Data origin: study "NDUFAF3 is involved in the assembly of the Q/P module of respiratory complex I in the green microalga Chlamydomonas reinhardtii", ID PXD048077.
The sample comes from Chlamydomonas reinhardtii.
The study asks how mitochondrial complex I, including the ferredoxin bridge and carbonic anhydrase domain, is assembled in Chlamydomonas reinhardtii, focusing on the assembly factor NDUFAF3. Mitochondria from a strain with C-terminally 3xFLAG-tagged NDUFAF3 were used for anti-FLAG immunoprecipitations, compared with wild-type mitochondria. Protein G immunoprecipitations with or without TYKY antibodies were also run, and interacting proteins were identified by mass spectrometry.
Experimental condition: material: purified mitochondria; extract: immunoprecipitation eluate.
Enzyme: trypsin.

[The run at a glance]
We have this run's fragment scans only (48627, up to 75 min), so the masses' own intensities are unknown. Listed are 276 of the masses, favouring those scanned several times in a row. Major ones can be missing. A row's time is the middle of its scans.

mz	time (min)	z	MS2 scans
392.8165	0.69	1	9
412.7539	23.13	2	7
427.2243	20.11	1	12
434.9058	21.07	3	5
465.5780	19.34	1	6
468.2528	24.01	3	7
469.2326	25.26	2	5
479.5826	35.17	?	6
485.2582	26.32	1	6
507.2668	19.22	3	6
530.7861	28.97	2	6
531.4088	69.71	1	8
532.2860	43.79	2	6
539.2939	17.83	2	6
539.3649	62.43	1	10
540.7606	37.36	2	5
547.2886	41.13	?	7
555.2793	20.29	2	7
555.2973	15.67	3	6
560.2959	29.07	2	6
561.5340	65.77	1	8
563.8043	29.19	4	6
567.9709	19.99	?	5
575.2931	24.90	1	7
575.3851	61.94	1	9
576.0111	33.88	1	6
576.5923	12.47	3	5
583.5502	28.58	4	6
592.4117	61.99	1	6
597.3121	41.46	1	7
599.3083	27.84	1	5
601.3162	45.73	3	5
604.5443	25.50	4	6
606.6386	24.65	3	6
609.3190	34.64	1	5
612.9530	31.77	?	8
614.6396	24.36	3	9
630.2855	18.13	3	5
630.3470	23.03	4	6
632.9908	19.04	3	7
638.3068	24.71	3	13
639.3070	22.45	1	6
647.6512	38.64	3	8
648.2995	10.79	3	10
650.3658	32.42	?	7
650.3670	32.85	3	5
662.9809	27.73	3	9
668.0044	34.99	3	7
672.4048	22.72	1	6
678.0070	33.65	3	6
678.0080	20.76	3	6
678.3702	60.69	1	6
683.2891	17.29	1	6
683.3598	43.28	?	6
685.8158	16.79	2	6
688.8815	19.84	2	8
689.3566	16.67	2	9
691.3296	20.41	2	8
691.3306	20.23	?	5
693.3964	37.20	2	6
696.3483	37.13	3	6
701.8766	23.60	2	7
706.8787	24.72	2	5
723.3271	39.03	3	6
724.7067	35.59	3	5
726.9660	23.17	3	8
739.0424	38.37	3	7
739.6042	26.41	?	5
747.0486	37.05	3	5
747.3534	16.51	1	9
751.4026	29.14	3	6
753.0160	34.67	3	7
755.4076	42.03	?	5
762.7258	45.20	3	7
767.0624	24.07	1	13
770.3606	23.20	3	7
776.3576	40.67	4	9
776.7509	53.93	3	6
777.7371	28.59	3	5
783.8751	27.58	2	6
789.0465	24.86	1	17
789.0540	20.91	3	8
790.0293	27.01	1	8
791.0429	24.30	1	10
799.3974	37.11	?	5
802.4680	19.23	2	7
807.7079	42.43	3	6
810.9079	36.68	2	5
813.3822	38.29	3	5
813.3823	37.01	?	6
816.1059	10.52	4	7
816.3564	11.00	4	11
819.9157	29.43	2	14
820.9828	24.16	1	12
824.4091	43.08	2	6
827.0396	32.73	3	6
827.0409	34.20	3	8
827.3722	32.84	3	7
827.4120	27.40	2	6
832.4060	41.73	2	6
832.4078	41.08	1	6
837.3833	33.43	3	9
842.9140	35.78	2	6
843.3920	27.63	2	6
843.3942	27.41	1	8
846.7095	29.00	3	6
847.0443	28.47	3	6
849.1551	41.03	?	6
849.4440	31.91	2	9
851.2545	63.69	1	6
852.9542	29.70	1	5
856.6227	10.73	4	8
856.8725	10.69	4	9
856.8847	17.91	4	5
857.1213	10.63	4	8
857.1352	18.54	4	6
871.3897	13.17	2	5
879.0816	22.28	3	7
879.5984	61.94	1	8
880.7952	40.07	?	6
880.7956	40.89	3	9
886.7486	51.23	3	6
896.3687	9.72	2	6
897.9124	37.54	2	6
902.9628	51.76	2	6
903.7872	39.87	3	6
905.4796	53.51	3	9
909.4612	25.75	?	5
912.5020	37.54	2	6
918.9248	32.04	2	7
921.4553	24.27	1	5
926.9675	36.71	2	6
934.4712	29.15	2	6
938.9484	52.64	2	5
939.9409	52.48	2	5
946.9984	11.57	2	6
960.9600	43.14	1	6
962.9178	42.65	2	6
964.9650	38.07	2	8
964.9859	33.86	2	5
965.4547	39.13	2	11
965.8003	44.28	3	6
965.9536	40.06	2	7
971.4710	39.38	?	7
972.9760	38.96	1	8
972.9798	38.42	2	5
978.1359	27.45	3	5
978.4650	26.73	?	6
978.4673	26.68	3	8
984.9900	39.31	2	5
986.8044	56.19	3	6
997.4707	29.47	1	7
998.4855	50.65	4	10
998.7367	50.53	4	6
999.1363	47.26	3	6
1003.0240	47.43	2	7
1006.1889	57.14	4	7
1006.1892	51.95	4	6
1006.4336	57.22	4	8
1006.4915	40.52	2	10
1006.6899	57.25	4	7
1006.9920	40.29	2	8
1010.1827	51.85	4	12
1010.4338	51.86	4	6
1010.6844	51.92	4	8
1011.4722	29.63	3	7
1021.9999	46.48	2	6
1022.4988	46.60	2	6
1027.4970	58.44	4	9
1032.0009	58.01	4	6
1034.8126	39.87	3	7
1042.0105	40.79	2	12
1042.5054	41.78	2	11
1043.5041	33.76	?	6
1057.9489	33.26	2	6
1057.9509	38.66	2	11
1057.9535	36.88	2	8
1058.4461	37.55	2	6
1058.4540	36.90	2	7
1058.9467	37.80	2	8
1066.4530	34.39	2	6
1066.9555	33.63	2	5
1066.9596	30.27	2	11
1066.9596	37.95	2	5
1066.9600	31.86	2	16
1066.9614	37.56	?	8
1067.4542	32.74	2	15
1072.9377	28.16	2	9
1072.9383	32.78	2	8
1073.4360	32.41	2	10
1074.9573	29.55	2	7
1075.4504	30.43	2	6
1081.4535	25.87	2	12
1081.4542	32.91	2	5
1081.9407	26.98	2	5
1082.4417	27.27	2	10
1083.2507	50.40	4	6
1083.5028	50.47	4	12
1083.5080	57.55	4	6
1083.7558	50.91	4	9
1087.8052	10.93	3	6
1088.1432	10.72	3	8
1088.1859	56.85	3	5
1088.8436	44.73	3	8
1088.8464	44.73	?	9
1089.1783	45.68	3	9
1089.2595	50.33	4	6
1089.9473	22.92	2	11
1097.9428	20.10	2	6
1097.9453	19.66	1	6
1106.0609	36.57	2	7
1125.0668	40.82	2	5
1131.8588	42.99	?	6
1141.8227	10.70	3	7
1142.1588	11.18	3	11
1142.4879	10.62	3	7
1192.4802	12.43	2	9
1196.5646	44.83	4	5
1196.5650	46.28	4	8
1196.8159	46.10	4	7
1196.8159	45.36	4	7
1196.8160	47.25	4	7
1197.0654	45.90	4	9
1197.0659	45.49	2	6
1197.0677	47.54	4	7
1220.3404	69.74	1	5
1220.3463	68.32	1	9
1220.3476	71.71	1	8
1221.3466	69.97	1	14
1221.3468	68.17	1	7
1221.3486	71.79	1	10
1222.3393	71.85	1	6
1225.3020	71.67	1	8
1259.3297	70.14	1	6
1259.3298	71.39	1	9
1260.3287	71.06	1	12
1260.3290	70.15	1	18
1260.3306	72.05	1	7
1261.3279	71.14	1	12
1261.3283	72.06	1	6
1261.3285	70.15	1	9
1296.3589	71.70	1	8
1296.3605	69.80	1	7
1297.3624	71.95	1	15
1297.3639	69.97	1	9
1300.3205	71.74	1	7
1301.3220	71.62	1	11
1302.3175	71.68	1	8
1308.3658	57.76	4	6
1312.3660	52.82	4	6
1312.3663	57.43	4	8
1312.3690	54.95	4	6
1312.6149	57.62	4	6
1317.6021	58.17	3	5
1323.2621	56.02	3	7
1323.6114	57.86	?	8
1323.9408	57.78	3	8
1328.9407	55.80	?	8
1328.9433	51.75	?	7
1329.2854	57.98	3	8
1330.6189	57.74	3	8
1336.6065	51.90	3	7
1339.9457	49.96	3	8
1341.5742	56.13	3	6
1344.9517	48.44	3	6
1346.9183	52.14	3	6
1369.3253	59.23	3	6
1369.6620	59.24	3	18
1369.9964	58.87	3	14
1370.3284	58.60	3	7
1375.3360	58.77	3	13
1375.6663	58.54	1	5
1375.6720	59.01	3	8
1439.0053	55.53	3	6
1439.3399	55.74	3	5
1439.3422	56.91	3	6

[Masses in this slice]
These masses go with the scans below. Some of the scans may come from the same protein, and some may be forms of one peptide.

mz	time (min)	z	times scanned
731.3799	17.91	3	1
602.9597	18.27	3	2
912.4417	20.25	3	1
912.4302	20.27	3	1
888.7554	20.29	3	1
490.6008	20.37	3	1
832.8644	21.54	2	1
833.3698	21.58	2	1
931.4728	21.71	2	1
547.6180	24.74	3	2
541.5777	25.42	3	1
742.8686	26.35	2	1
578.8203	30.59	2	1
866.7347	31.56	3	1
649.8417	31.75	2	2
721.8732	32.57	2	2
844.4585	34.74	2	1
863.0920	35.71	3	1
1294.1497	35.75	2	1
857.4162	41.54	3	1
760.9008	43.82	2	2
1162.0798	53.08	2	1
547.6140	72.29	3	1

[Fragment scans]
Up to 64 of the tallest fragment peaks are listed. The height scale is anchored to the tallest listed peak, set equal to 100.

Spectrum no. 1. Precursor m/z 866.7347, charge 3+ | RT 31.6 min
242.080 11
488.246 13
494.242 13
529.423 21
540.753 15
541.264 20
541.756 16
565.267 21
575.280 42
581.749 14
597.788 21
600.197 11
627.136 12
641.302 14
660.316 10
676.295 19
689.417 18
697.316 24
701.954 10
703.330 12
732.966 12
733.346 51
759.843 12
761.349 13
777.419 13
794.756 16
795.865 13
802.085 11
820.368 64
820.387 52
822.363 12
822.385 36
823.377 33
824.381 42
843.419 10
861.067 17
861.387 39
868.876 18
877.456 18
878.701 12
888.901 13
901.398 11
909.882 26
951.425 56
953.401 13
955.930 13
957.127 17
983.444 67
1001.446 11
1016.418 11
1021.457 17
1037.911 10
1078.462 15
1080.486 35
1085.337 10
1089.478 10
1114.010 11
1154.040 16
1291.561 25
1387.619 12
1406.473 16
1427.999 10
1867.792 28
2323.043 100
Explained peaks: 488.246: y4; 540.753: y10^2; 575.280: y5; 641.302: b6-H2O; 676.295: internal PGQTYE; 733.346: y7; 820.387: y8; 822.385: b7; 824.381: y15^2; 861.067: parent-NH3^3; 888.901: y16^2; 951.425: b8; 983.444: y9; 1080.486: y10; 1291.561: b11; 1387.619: b12-NH3; 2323.043: y21
Top hit: FQPGQTYEPQDLNPYSSASPESR
Confidence: 0.90

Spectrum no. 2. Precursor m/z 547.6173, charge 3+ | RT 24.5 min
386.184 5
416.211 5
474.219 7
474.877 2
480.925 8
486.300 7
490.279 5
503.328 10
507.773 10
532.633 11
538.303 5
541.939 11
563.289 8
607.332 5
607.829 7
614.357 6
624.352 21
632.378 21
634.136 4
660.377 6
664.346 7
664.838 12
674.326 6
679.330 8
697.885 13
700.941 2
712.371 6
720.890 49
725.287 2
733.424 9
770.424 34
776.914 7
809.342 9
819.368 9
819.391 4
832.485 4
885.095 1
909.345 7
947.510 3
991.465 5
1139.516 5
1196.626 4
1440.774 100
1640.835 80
Explained peaks: 416.211: internal ATKD; 486.300: y4-NH3; 503.328: y4; 538.303: y9^2; 541.939: parent-NH3^3; 614.357: y5-H2O; 624.352: y11^2; 632.378: y5; 697.885: y12^2; 733.424: y6; 809.342: b7; 832.485: y7; 947.510: y8; 991.465: b9-H2O; 1640.835: parent
Top hit: DMFATKDVTEVTKR
Confidence: 0.99

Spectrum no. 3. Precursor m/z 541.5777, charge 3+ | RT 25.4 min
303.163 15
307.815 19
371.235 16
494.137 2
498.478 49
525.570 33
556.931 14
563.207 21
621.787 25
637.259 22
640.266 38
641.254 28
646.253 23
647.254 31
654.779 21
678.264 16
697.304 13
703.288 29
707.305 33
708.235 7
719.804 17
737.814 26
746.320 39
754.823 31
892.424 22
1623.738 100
Explained peaks: none
Top hit: none found

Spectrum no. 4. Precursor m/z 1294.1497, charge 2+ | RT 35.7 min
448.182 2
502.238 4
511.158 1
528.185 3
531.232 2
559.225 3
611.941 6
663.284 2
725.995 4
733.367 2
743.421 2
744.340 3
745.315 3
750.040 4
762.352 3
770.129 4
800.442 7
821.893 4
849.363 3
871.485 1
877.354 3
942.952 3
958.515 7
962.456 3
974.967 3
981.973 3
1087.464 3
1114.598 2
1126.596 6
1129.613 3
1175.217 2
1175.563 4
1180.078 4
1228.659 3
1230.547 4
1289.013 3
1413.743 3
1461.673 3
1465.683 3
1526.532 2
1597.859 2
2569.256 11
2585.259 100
Explained peaks: 448.182: b4; 531.232: b5-H2O; 663.284: b6; 743.421: y7; 744.340: b7-H2O; 745.315: b7-NH3; 762.352: b7; 800.442: y8; 871.485: y9; 877.354: b8; 958.515: y10; 1087.464: b10-NH3; 1126.596: y12; 1461.673: b14
Top hit: C[Carbamidomethyl]STVTNVDINAANTPASAGPLGLESK
Confidence: 0.90

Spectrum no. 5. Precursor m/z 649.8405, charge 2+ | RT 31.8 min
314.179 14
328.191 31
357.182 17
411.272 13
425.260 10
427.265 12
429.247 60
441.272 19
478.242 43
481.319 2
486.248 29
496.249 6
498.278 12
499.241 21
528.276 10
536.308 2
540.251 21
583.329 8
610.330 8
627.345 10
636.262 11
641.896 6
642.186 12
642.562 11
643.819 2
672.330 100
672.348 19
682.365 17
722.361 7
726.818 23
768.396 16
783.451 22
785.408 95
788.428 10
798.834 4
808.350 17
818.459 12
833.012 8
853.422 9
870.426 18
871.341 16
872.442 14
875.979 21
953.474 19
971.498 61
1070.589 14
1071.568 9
Explained peaks: 314.179: y4-H2O; 328.191: b3; 429.247: y5; 486.248: y10^2; 496.249: b4-H2O; 627.345: b5; 672.330: y8; 768.396: y9-NH3; 785.408: y9; 853.422: b8-NH3; 870.426: b8; 971.498: y10
Top hit: EVVWLN[Deamidated]GAPGAGK
Confidence: 0.65

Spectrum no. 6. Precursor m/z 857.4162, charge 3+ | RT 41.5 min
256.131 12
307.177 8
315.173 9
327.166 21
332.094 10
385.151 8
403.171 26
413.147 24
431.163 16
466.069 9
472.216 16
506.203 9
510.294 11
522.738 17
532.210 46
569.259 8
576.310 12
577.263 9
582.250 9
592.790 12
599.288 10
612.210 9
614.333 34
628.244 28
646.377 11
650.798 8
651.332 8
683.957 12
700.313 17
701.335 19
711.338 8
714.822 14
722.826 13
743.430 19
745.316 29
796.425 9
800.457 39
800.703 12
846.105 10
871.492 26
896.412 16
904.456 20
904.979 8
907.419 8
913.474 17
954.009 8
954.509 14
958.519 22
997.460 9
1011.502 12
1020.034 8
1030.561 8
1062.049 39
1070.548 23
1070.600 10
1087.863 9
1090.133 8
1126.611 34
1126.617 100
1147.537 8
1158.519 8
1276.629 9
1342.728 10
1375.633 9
Explained peaks: 256.131: internal PAS; 315.173: y6-NH3^2; 327.166: internal PASA; 332.094: b3; 413.147: b4-H2O; 431.163: b4; 510.294: internal PLGLE; 532.210: b5; 614.333: y13^2; 628.244: b6-H2O; 646.377: y6; 743.430: y7; 745.316: b7; 800.457: y8; 871.492: y9; 904.456: y19-H2O^2; 913.474: y19^2; 954.009: y20-H2O^2; 954.509: y20-H2O^2 M+1; 958.519: y10; 1011.502: y21-NH3^2; 1020.034: y21^2; 1062.049: y22-NH3^2; 1070.548: y22^2; 1126.611: y12; 1158.519: b11
Top hit: C[Pyro-carbamidomethyl]STVTNVDINAANTPASAGPLGLESK
Confidence: 0.40

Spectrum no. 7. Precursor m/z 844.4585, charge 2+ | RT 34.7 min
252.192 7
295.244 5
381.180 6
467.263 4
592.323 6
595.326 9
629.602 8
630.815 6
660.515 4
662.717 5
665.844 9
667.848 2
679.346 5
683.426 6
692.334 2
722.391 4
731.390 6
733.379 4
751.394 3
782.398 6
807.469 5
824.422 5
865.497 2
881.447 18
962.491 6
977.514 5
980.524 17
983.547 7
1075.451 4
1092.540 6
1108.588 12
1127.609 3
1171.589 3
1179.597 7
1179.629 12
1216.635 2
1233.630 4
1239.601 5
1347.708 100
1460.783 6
Explained peaks: 467.263: internal PAAQV; 665.844: y13-NH3^2; 722.391: y14-NH3^2; 807.469: b8; 824.422: y7; 881.447: y8; 962.491: y9-H2O; 980.524: y9; 1108.588: y10; 1179.597: y11; 1233.630: y12-NH3; 1347.708: y13; 1460.783: y14
Top hit: VQLPAAQVGNLTYSAR
Confidence: 0.90

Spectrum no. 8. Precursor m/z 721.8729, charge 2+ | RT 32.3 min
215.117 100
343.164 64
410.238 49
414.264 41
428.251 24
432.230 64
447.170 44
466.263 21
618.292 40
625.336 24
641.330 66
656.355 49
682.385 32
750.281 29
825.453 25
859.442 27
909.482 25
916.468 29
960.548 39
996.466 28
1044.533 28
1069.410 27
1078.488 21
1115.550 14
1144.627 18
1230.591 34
Explained peaks: 618.292: y4; 825.453: b9; 859.442: y6; 916.468: y7; 1044.533: y9; 1115.550: y10; 1230.591: y11
Top hit: VLDAGAGQLWEQR
Confidence: 0.99

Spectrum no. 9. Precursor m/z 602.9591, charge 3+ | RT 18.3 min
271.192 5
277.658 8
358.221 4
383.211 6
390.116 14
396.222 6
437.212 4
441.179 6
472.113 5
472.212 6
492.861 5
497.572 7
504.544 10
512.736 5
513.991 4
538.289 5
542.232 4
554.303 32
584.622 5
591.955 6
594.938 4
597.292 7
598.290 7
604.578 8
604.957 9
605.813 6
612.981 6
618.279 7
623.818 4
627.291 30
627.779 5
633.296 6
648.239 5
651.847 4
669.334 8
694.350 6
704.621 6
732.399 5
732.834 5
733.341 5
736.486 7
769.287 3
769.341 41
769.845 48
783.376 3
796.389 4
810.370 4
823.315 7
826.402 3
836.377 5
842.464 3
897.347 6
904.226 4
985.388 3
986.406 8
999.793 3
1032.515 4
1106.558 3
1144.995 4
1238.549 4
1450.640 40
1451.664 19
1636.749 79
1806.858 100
Explained peaks: 277.658: y5^2; 396.222: b5-H2O; 437.212: internal GEHI; 472.212: y8^2; 554.303: y5; 597.292: parent-NH3^3; 618.279: b12-H2O^2; 627.291: b12^2; 669.334: y6; 732.834: b14^2; 733.341: b14^2 M+1; 769.341: y14^2; 769.845: y14^2 M+1; 783.376: y7; 810.370: y15-NH3^2; 1450.640: y13; 1636.749: y15; 1806.858: parent
Top hit: GLVSGEHIAC[Carbamidomethyl]NDPNPAR
Confidence: 0.99

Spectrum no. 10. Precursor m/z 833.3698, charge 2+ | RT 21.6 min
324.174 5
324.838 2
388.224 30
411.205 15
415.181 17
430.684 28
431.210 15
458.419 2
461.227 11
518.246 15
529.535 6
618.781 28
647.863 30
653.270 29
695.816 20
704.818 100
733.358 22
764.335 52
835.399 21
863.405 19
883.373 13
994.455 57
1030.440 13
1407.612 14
Explained peaks: 388.224: y4; 653.270: b6-H2O; 764.335: y7; 863.405: y8; 883.373: b8-H2O; 994.455: y9; 1407.612: y13
Top hit: EQPGC[Carbamidomethyl]VMVC[Carbamidomethyl]TDAAAR as its M+1 isotope
Confidence: 0.90

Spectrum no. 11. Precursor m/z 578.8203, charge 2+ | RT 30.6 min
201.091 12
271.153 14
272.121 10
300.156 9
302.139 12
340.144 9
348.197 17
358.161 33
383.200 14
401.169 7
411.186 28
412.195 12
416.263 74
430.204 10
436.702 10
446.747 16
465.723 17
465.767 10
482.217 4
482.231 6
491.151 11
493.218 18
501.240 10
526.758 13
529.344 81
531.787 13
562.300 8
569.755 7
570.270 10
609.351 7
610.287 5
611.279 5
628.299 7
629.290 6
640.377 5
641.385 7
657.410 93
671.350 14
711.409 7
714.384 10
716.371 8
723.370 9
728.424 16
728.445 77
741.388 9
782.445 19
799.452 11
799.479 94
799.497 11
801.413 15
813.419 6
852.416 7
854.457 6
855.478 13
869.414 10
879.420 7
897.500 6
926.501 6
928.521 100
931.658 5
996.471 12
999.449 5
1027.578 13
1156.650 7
Explained peaks: 300.156: internal VEA; 340.144: b3-H2O; 358.161: b3; 411.186: b4-H2O; 416.263: y4; 482.231: b5-H2O; 529.344: y5; 610.287: b6-H2O; 611.279: b6-NH3; 628.299: b6; 640.377: y6-NH3; 657.410: y6; 711.409: y7-NH3; 723.370: b7-H2O; 728.445: y7; 741.388: b7; 782.445: y8-NH3; 799.479: y8; 854.457: b8; 928.521: y9; 1027.578: y10
Top hit: EVEAAQLLAGR
Confidence: 0.99

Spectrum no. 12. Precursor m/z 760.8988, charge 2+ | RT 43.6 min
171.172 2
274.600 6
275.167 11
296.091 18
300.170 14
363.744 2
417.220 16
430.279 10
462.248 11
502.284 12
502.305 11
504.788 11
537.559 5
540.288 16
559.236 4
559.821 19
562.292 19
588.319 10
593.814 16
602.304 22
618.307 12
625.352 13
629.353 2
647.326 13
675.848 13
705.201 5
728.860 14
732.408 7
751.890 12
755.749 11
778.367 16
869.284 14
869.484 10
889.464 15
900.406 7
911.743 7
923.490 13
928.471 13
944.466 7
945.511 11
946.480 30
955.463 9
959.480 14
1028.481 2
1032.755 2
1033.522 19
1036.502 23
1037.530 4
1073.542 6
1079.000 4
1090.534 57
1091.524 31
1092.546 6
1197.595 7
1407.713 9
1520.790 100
Explained peaks: 300.170: b3-H2O; 430.279: y4; 675.848: y13^2; 751.890: parent-H2O^2; 889.464: y8; 928.471: y9-H2O; 944.466: b10-H2O; 946.480: y9; 1033.522: y10; 1090.534: y11; 1091.524: b11; 1407.713: y14; 1520.790: parent
Top hit: IGFLGSGQMAEALAR
Confidence: 0.99

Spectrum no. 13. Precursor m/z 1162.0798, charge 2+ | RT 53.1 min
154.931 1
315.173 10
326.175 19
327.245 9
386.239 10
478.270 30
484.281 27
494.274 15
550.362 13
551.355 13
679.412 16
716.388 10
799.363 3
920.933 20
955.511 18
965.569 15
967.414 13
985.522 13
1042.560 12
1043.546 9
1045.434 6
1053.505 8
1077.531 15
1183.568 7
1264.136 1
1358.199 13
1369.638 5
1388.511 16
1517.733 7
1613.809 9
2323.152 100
Explained peaks: 326.175: internal EPV; 478.270: y4; 484.281: b5; 955.511: b9; 1042.560: b10; 1053.505: y9; 1613.809: b15; 2323.152: parent
Top hit: AVALEPVQFSVEDDLMTPSFK
Confidence: 0.90

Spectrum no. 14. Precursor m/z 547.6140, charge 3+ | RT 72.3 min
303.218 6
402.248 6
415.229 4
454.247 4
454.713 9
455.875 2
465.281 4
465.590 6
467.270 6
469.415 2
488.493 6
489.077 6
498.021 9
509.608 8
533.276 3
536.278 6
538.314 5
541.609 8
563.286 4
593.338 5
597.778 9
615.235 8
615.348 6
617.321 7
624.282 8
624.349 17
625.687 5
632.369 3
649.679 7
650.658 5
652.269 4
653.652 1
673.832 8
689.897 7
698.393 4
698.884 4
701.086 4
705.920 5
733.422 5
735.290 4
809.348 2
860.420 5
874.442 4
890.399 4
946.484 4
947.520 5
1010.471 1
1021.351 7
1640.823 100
Same precursor as scan 2, but 48 min later. Recurring here: scan 2's b7, y5, y6, y8, y9^2 and y11^2.
Explained peaks: 303.218: y2; 454.713: b8^2; 465.590: y12^3; 538.314: y9^2; 541.609: parent-H2O^3; 615.348: y5-NH3; 624.349: y11^2; 632.369: y5; 733.422: y6; 809.348: b7; 890.399: b8-H2O; 947.520: y8; 1640.823: parent
Top hit: DMFATKDVTEVTKR
Confidence: 0.99

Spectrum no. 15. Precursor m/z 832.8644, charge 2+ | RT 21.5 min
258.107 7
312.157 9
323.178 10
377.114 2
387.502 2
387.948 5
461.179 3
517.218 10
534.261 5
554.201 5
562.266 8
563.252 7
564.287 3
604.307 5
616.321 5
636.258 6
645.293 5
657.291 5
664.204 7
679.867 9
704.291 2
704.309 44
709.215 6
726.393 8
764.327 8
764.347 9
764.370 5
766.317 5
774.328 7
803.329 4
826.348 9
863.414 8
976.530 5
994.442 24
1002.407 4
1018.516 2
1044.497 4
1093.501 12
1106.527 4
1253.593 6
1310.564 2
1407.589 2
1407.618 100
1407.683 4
Explained peaks: 258.107: b2; 377.114: internal C[Carbamidomethyl]TD; 554.201: b5-H2O; 604.307: y6; 704.309: y13^2; 764.327: y7; 863.414: y8; 994.442: y9; 1093.501: y10; 1310.564: y12; 1407.618: y13
Top hit: EQPGC[Carbamidomethyl]VMVC[Carbamidomethyl]TDAAAR
Confidence: 0.99

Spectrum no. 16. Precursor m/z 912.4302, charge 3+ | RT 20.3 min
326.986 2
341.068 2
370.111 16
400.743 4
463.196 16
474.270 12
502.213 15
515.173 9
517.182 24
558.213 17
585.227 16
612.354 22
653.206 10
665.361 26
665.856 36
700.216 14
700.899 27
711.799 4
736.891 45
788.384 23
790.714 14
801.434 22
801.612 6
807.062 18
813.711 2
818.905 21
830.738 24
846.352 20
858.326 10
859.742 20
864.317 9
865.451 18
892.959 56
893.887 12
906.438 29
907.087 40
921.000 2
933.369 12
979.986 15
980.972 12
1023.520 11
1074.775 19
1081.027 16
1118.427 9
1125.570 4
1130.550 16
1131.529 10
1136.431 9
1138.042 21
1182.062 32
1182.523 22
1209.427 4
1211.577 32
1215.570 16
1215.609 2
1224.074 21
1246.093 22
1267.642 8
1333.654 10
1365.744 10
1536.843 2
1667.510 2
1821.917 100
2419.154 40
Explained peaks: 474.270: y4; 558.213: b7-H2O; 665.361: y12^2; 859.742: y26^3; 864.317: b10; 892.959: y17^2; 906.438: parent-H2O^3; 933.369: b11-H2O; 979.986: y19^2; 1023.520: y20^2; 1118.427: b13-H2O; 1131.529: b24^2; 1136.431: b13; 1138.042: y22^2; 2419.154: y24
Top hit: ASSAGSDNSSSGQQAAGLESERLAPTTR
Confidence: 0.90

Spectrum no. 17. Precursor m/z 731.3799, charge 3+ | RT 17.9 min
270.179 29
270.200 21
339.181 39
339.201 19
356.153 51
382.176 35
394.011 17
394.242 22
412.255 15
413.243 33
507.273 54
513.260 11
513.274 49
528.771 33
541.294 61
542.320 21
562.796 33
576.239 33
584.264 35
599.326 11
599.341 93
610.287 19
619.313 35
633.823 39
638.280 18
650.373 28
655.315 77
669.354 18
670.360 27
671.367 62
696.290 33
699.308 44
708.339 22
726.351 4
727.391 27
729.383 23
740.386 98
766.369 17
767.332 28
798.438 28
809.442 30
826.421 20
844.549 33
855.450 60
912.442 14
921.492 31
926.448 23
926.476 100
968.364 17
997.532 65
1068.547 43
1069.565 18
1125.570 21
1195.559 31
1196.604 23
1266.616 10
Explained peaks: 394.242: b5-H2O; 412.255: b5; 541.294: b6; 599.326: y7; 669.354: b8; 670.360: y8; 727.391: y9; 740.386: b9; 826.421: y20^2; 855.450: y11; 926.448: y22^2; 926.476: y12; 997.532: y13; 1068.547: y14; 1196.604: y15
Top hit: LVAGAEAGAQQQAAAGAGAGAGAAPR
Confidence: 0.99

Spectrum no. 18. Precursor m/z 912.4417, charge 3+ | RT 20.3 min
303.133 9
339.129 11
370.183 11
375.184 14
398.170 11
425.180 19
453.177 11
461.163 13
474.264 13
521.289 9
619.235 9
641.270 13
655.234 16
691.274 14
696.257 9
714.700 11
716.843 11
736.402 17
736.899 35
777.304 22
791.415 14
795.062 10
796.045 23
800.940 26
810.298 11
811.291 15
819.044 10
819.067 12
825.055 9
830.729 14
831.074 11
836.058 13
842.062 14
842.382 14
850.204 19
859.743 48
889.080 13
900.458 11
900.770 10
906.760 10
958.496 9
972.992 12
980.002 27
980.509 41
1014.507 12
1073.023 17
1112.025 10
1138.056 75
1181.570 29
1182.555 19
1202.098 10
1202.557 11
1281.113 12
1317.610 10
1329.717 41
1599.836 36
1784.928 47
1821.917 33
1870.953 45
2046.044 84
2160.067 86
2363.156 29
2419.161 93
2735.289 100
The same precursor as scan 16 and at about the same time. Recurring here: that scan's y4, y19^2, y22^2, y24 and y26^3.
Explained peaks: 303.133: internal SSAG; 474.264: y4; 736.402: y14^2; 777.304: b9; 791.415: y15-H2O^2; 859.743: y26^3; 906.760: parent-NH3^3; 980.002: y19^2; 980.509: y19^2 M+1; 1014.507: y20-H2O^2; 1138.056: y22^2; 1181.570: y23^2; 1281.113: b27^2; 1329.717: y12; 1599.836: y15; 1784.928: y17; 2046.044: y20; 2160.067: y21; 2419.161: y24; 2735.289: parent
Top hit: ASSAGSDNSSSGQQAAGLESERLAPTTR
Confidence: 0.90

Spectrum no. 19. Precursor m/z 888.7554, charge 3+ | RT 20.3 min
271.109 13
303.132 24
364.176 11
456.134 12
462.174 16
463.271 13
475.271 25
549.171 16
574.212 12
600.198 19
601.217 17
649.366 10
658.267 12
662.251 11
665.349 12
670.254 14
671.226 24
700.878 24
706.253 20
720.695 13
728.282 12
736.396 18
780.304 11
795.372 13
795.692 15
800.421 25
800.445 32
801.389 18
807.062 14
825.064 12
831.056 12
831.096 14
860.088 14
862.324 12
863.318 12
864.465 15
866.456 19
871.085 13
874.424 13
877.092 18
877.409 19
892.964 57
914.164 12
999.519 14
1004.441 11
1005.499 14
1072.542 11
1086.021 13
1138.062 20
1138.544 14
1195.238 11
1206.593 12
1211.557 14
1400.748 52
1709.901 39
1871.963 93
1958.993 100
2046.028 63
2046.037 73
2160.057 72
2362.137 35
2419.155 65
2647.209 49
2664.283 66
Relative to scan 16, this peptide measures about 71.02 Da lighter. Recurring here: that scan's y12^2, y17^2, y22^2 and y24.
Explained peaks: 303.132: b4; 463.271: y8-H2O^2; 601.217: b7-H2O; 665.349: y12^2; 700.878: y13^2; 706.253: b8; 736.396: y14^2; 800.421: y15^2; 862.324: b10-H2O; 863.318: b10-NH3; 864.465: y16^2; 892.964: y17^2; 1138.062: y22^2; 1400.748: y13; 1709.901: y16-H2O; 1871.963: y18; 1958.993: y19; 2046.028: y20; 2160.057: y21; 2362.137: y23; 2419.155: y24
Top hit: SSAGSDNSSSGQQAAGLESERLAPTTR
Confidence: 0.99

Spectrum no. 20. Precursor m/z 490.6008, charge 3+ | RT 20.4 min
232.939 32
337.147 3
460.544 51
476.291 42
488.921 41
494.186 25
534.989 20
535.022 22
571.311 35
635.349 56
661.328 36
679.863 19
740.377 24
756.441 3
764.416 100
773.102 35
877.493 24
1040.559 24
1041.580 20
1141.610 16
Explained peaks: 571.311: y9^2; 635.349: y10^2; 764.416: y6; 877.493: y7; 1040.559: y8; 1141.610: y9
Top hit: ISQTYIPQHINR
Confidence: 0.90

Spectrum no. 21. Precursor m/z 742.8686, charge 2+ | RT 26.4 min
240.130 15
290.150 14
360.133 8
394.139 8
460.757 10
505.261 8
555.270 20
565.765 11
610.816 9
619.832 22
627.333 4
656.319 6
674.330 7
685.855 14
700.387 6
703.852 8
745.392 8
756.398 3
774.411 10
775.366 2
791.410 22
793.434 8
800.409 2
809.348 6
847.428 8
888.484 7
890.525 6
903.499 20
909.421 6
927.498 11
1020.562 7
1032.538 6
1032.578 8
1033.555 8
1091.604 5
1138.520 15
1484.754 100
Against scan 2, this peptide measures about 156.11 Da lighter. Recurring here: scan 2's b7. Moved by the same mass, divided by the ion's charge: scan 2's y8 to 791.410 (y7 here), y12^2 to 619.832 (y11^2 here).
Explained peaks: 394.139: b3; 619.832: y11^2; 791.410: y7; 809.348: b7; 1020.562: y9; 1091.604: y10; 1138.520: b10
Top hit: DMFATKDVTEVTK
Confidence: 0.99

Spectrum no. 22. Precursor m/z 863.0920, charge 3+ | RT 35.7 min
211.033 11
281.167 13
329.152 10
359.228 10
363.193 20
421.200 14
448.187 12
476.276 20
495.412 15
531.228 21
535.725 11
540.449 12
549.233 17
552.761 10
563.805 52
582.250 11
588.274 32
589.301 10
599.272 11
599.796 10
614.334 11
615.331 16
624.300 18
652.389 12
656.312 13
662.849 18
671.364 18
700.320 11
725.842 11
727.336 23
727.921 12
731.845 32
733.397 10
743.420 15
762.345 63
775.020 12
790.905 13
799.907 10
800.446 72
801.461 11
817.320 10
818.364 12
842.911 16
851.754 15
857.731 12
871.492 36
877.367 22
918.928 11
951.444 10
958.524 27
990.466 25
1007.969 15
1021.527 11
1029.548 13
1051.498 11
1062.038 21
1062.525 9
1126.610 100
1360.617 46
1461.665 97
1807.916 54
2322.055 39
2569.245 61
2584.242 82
Same neutral mass as scan 4, at another charge and at about the same time. Recurring here: scan 4's b7, b8, b14, y7, y8, y9, y10 and y12.
Explained peaks: 363.193: y3; 448.187: b4; 476.276: y4; 531.228: b5-H2O; 549.233: b5; 563.805: y12^2; 614.334: y13^2; 662.849: y14-NH3^2; 671.364: y14^2; 733.397: y16-H2O^2; 743.420: y7; 762.345: b7; 790.905: y17-NH3^2; 800.446: y8; 871.492: y9; 877.367: b8; 958.524: y10; 990.466: b9; 1029.548: y11; 1062.038: y22-NH3^2; 1126.610: y12; 1360.617: b13; 1461.665: b14; 1807.916: y19-H2O
Top hit: C[Carbamidomethyl]STVTNVDINAANTPASAGPLGLESK
Confidence: 0.99

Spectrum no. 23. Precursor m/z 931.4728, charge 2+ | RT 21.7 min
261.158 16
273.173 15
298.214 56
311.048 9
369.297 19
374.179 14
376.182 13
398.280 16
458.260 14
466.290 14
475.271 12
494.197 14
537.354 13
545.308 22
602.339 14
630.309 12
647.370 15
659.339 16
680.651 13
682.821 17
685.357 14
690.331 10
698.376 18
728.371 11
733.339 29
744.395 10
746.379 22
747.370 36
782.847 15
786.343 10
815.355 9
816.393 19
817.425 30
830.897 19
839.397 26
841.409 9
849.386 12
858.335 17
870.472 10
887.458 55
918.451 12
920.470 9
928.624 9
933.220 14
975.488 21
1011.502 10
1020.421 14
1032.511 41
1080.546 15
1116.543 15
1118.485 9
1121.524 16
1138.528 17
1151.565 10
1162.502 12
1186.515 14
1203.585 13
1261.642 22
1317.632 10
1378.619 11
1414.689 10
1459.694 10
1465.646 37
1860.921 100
Explained peaks: 261.158: y3; 298.214: b3; 545.308: y7; 659.339: y9; 728.371: y10-H2O; 733.339: y19^2; 746.379: y10; 817.425: y11; 830.897: y21-NH3^2; 839.397: y21^2; 887.458: b10; 975.488: y13; 1032.511: y14; 1116.543: b13; 1203.585: b14; 1317.632: b16; 1378.619: y18; 1459.694: b18; 1465.646: y19
Top hit: LALVSGDSSGSAASGGAAAAGGK
Confidence: 0.99

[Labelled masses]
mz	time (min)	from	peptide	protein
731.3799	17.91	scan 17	LVAGAEAGAQQQAAAGAGAGAGAAPR	Small ribosomal subunit protein bS18c (A0A2K3DDW6)
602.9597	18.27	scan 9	GLVSGEHIAC[Carbamidomethyl]NDPNPAR	Pyrroline-5-carboxylate reductase (A8J7M2)
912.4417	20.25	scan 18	ASSAGSDNSSSGQQAAGLESERLAPTTR	Small ribosomal subunit protein bS18c (A0A2K3DDW6)
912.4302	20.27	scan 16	ASSAGSDNSSSGQQAAGLESERLAPTTR	Small ribosomal subunit protein bS18c (A0A2K3DDW6)
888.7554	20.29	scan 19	SSAGSDNSSSGQQAAGLESERLAPTTR	Small ribosomal subunit protein bS18c (A0A2K3DDW6)
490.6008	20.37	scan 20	ISQTYIPQHINR	adenylate kinase (A8JH21)
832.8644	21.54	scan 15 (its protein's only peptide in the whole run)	EQPGC[Carbamidomethyl]VMVC[Carbamidomethyl]TDAAAR	ATP-dependent RNA helicase (A0A2K3DWS4) (rests on one peptide)
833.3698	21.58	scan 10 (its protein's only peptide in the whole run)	EQPGC[Carbamidomethyl]VMVC[Carbamidomethyl]TDAAAR as its M+1 isotope	ATP-dependent RNA helicase (A0A2K3DWS4) (rests on one peptide)
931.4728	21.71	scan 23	LALVSGDSSGSAASGGAAAAGGK	Uncharacterized protein (A0A2K3D6M4)
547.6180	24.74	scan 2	DMFATKDVTEVTKR	Uncharacterized protein (A8J3U9)
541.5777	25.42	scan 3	unknown	-
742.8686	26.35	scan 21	DMFATKDVTEVTK	Uncharacterized protein (A8J3U9)
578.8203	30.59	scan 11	EVEAAQLLAGR	Small ribosomal subunit protein bS18c (A0A2K3DDW6)
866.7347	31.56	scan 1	FQPGQTYEPQDLNPYSSASPESR	Small ribosomal subunit protein bS18c (A0A2K3DDW6)
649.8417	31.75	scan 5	EVVWLN[Deamidated]GAPGAGK (uncertain)	adenylate kinase (A8JH21), if the peptide is right
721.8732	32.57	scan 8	VLDAGAGQLWEQR	adenylate kinase (A8JH21)
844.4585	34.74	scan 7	VQLPAAQVGNLTYSAR	Uncharacterized protein (A0A2K3D6M4)
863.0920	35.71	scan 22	C[Carbamidomethyl]STVTNVDINAANTPASAGPLGLESK	adenylate kinase (A8JH21)
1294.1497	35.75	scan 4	C[Carbamidomethyl]STVTNVDINAANTPASAGPLGLESK	adenylate kinase (A8JH21)
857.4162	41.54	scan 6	C[Pyro-carbamidomethyl]STVTNVDINAANTPASAGPLGLESK (only a guess)	adenylate kinase (A8JH21), if the peptide is right
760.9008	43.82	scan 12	IGFLGSGQMAEALAR	Pyrroline-5-carboxylate reductase (A8J7M2)
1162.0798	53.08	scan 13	AVALEPVQFSVEDDLMTPSFK	Long-chain-fatty-acid--CoA ligase (A0A2K3CZB0)
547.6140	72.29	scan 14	DMFATKDVTEVTKR	Uncharacterized protein (A8J3U9)

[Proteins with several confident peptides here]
- Scans 1, 11, 16, 17, 18 and 19: 5 peptides of Small ribosomal subunit protein bS18c (CHLRE_09g388282v5, A0A2K3DDW6). These scans cover residues 42-69, 203-225 and 309-345 of its 356 residues.
- Scans 2, 14 and 21: 2 peptides of Uncharacterized protein (CHLRE_16g680000v5, A8J3U9). These scans cover residues 110-123 of its 233 residues.
- Scans 4, 8, 20 and 22: 3 peptides of adenylate kinase (CHLRE_07g325723v5, A8JH21). These scans cover residues 75-100, 285-297 and 516-527 of its 566 residues. Scans 5 and 6 may belong here too.
- Scans 7 and 23: 2 peptides of Uncharacterized protein (CHLRE_12g544600v5, A0A2K3D6M4). These scans cover residues 196-218 and 400-415 of its 586 residues.
- Scans 9 and 12: 2 peptides of Pyrroline-5-carboxylate reductase (CHLRE_03g154550v5, A8J7M2). These scans cover residues 84-98 and 104-120 of its 347 residues.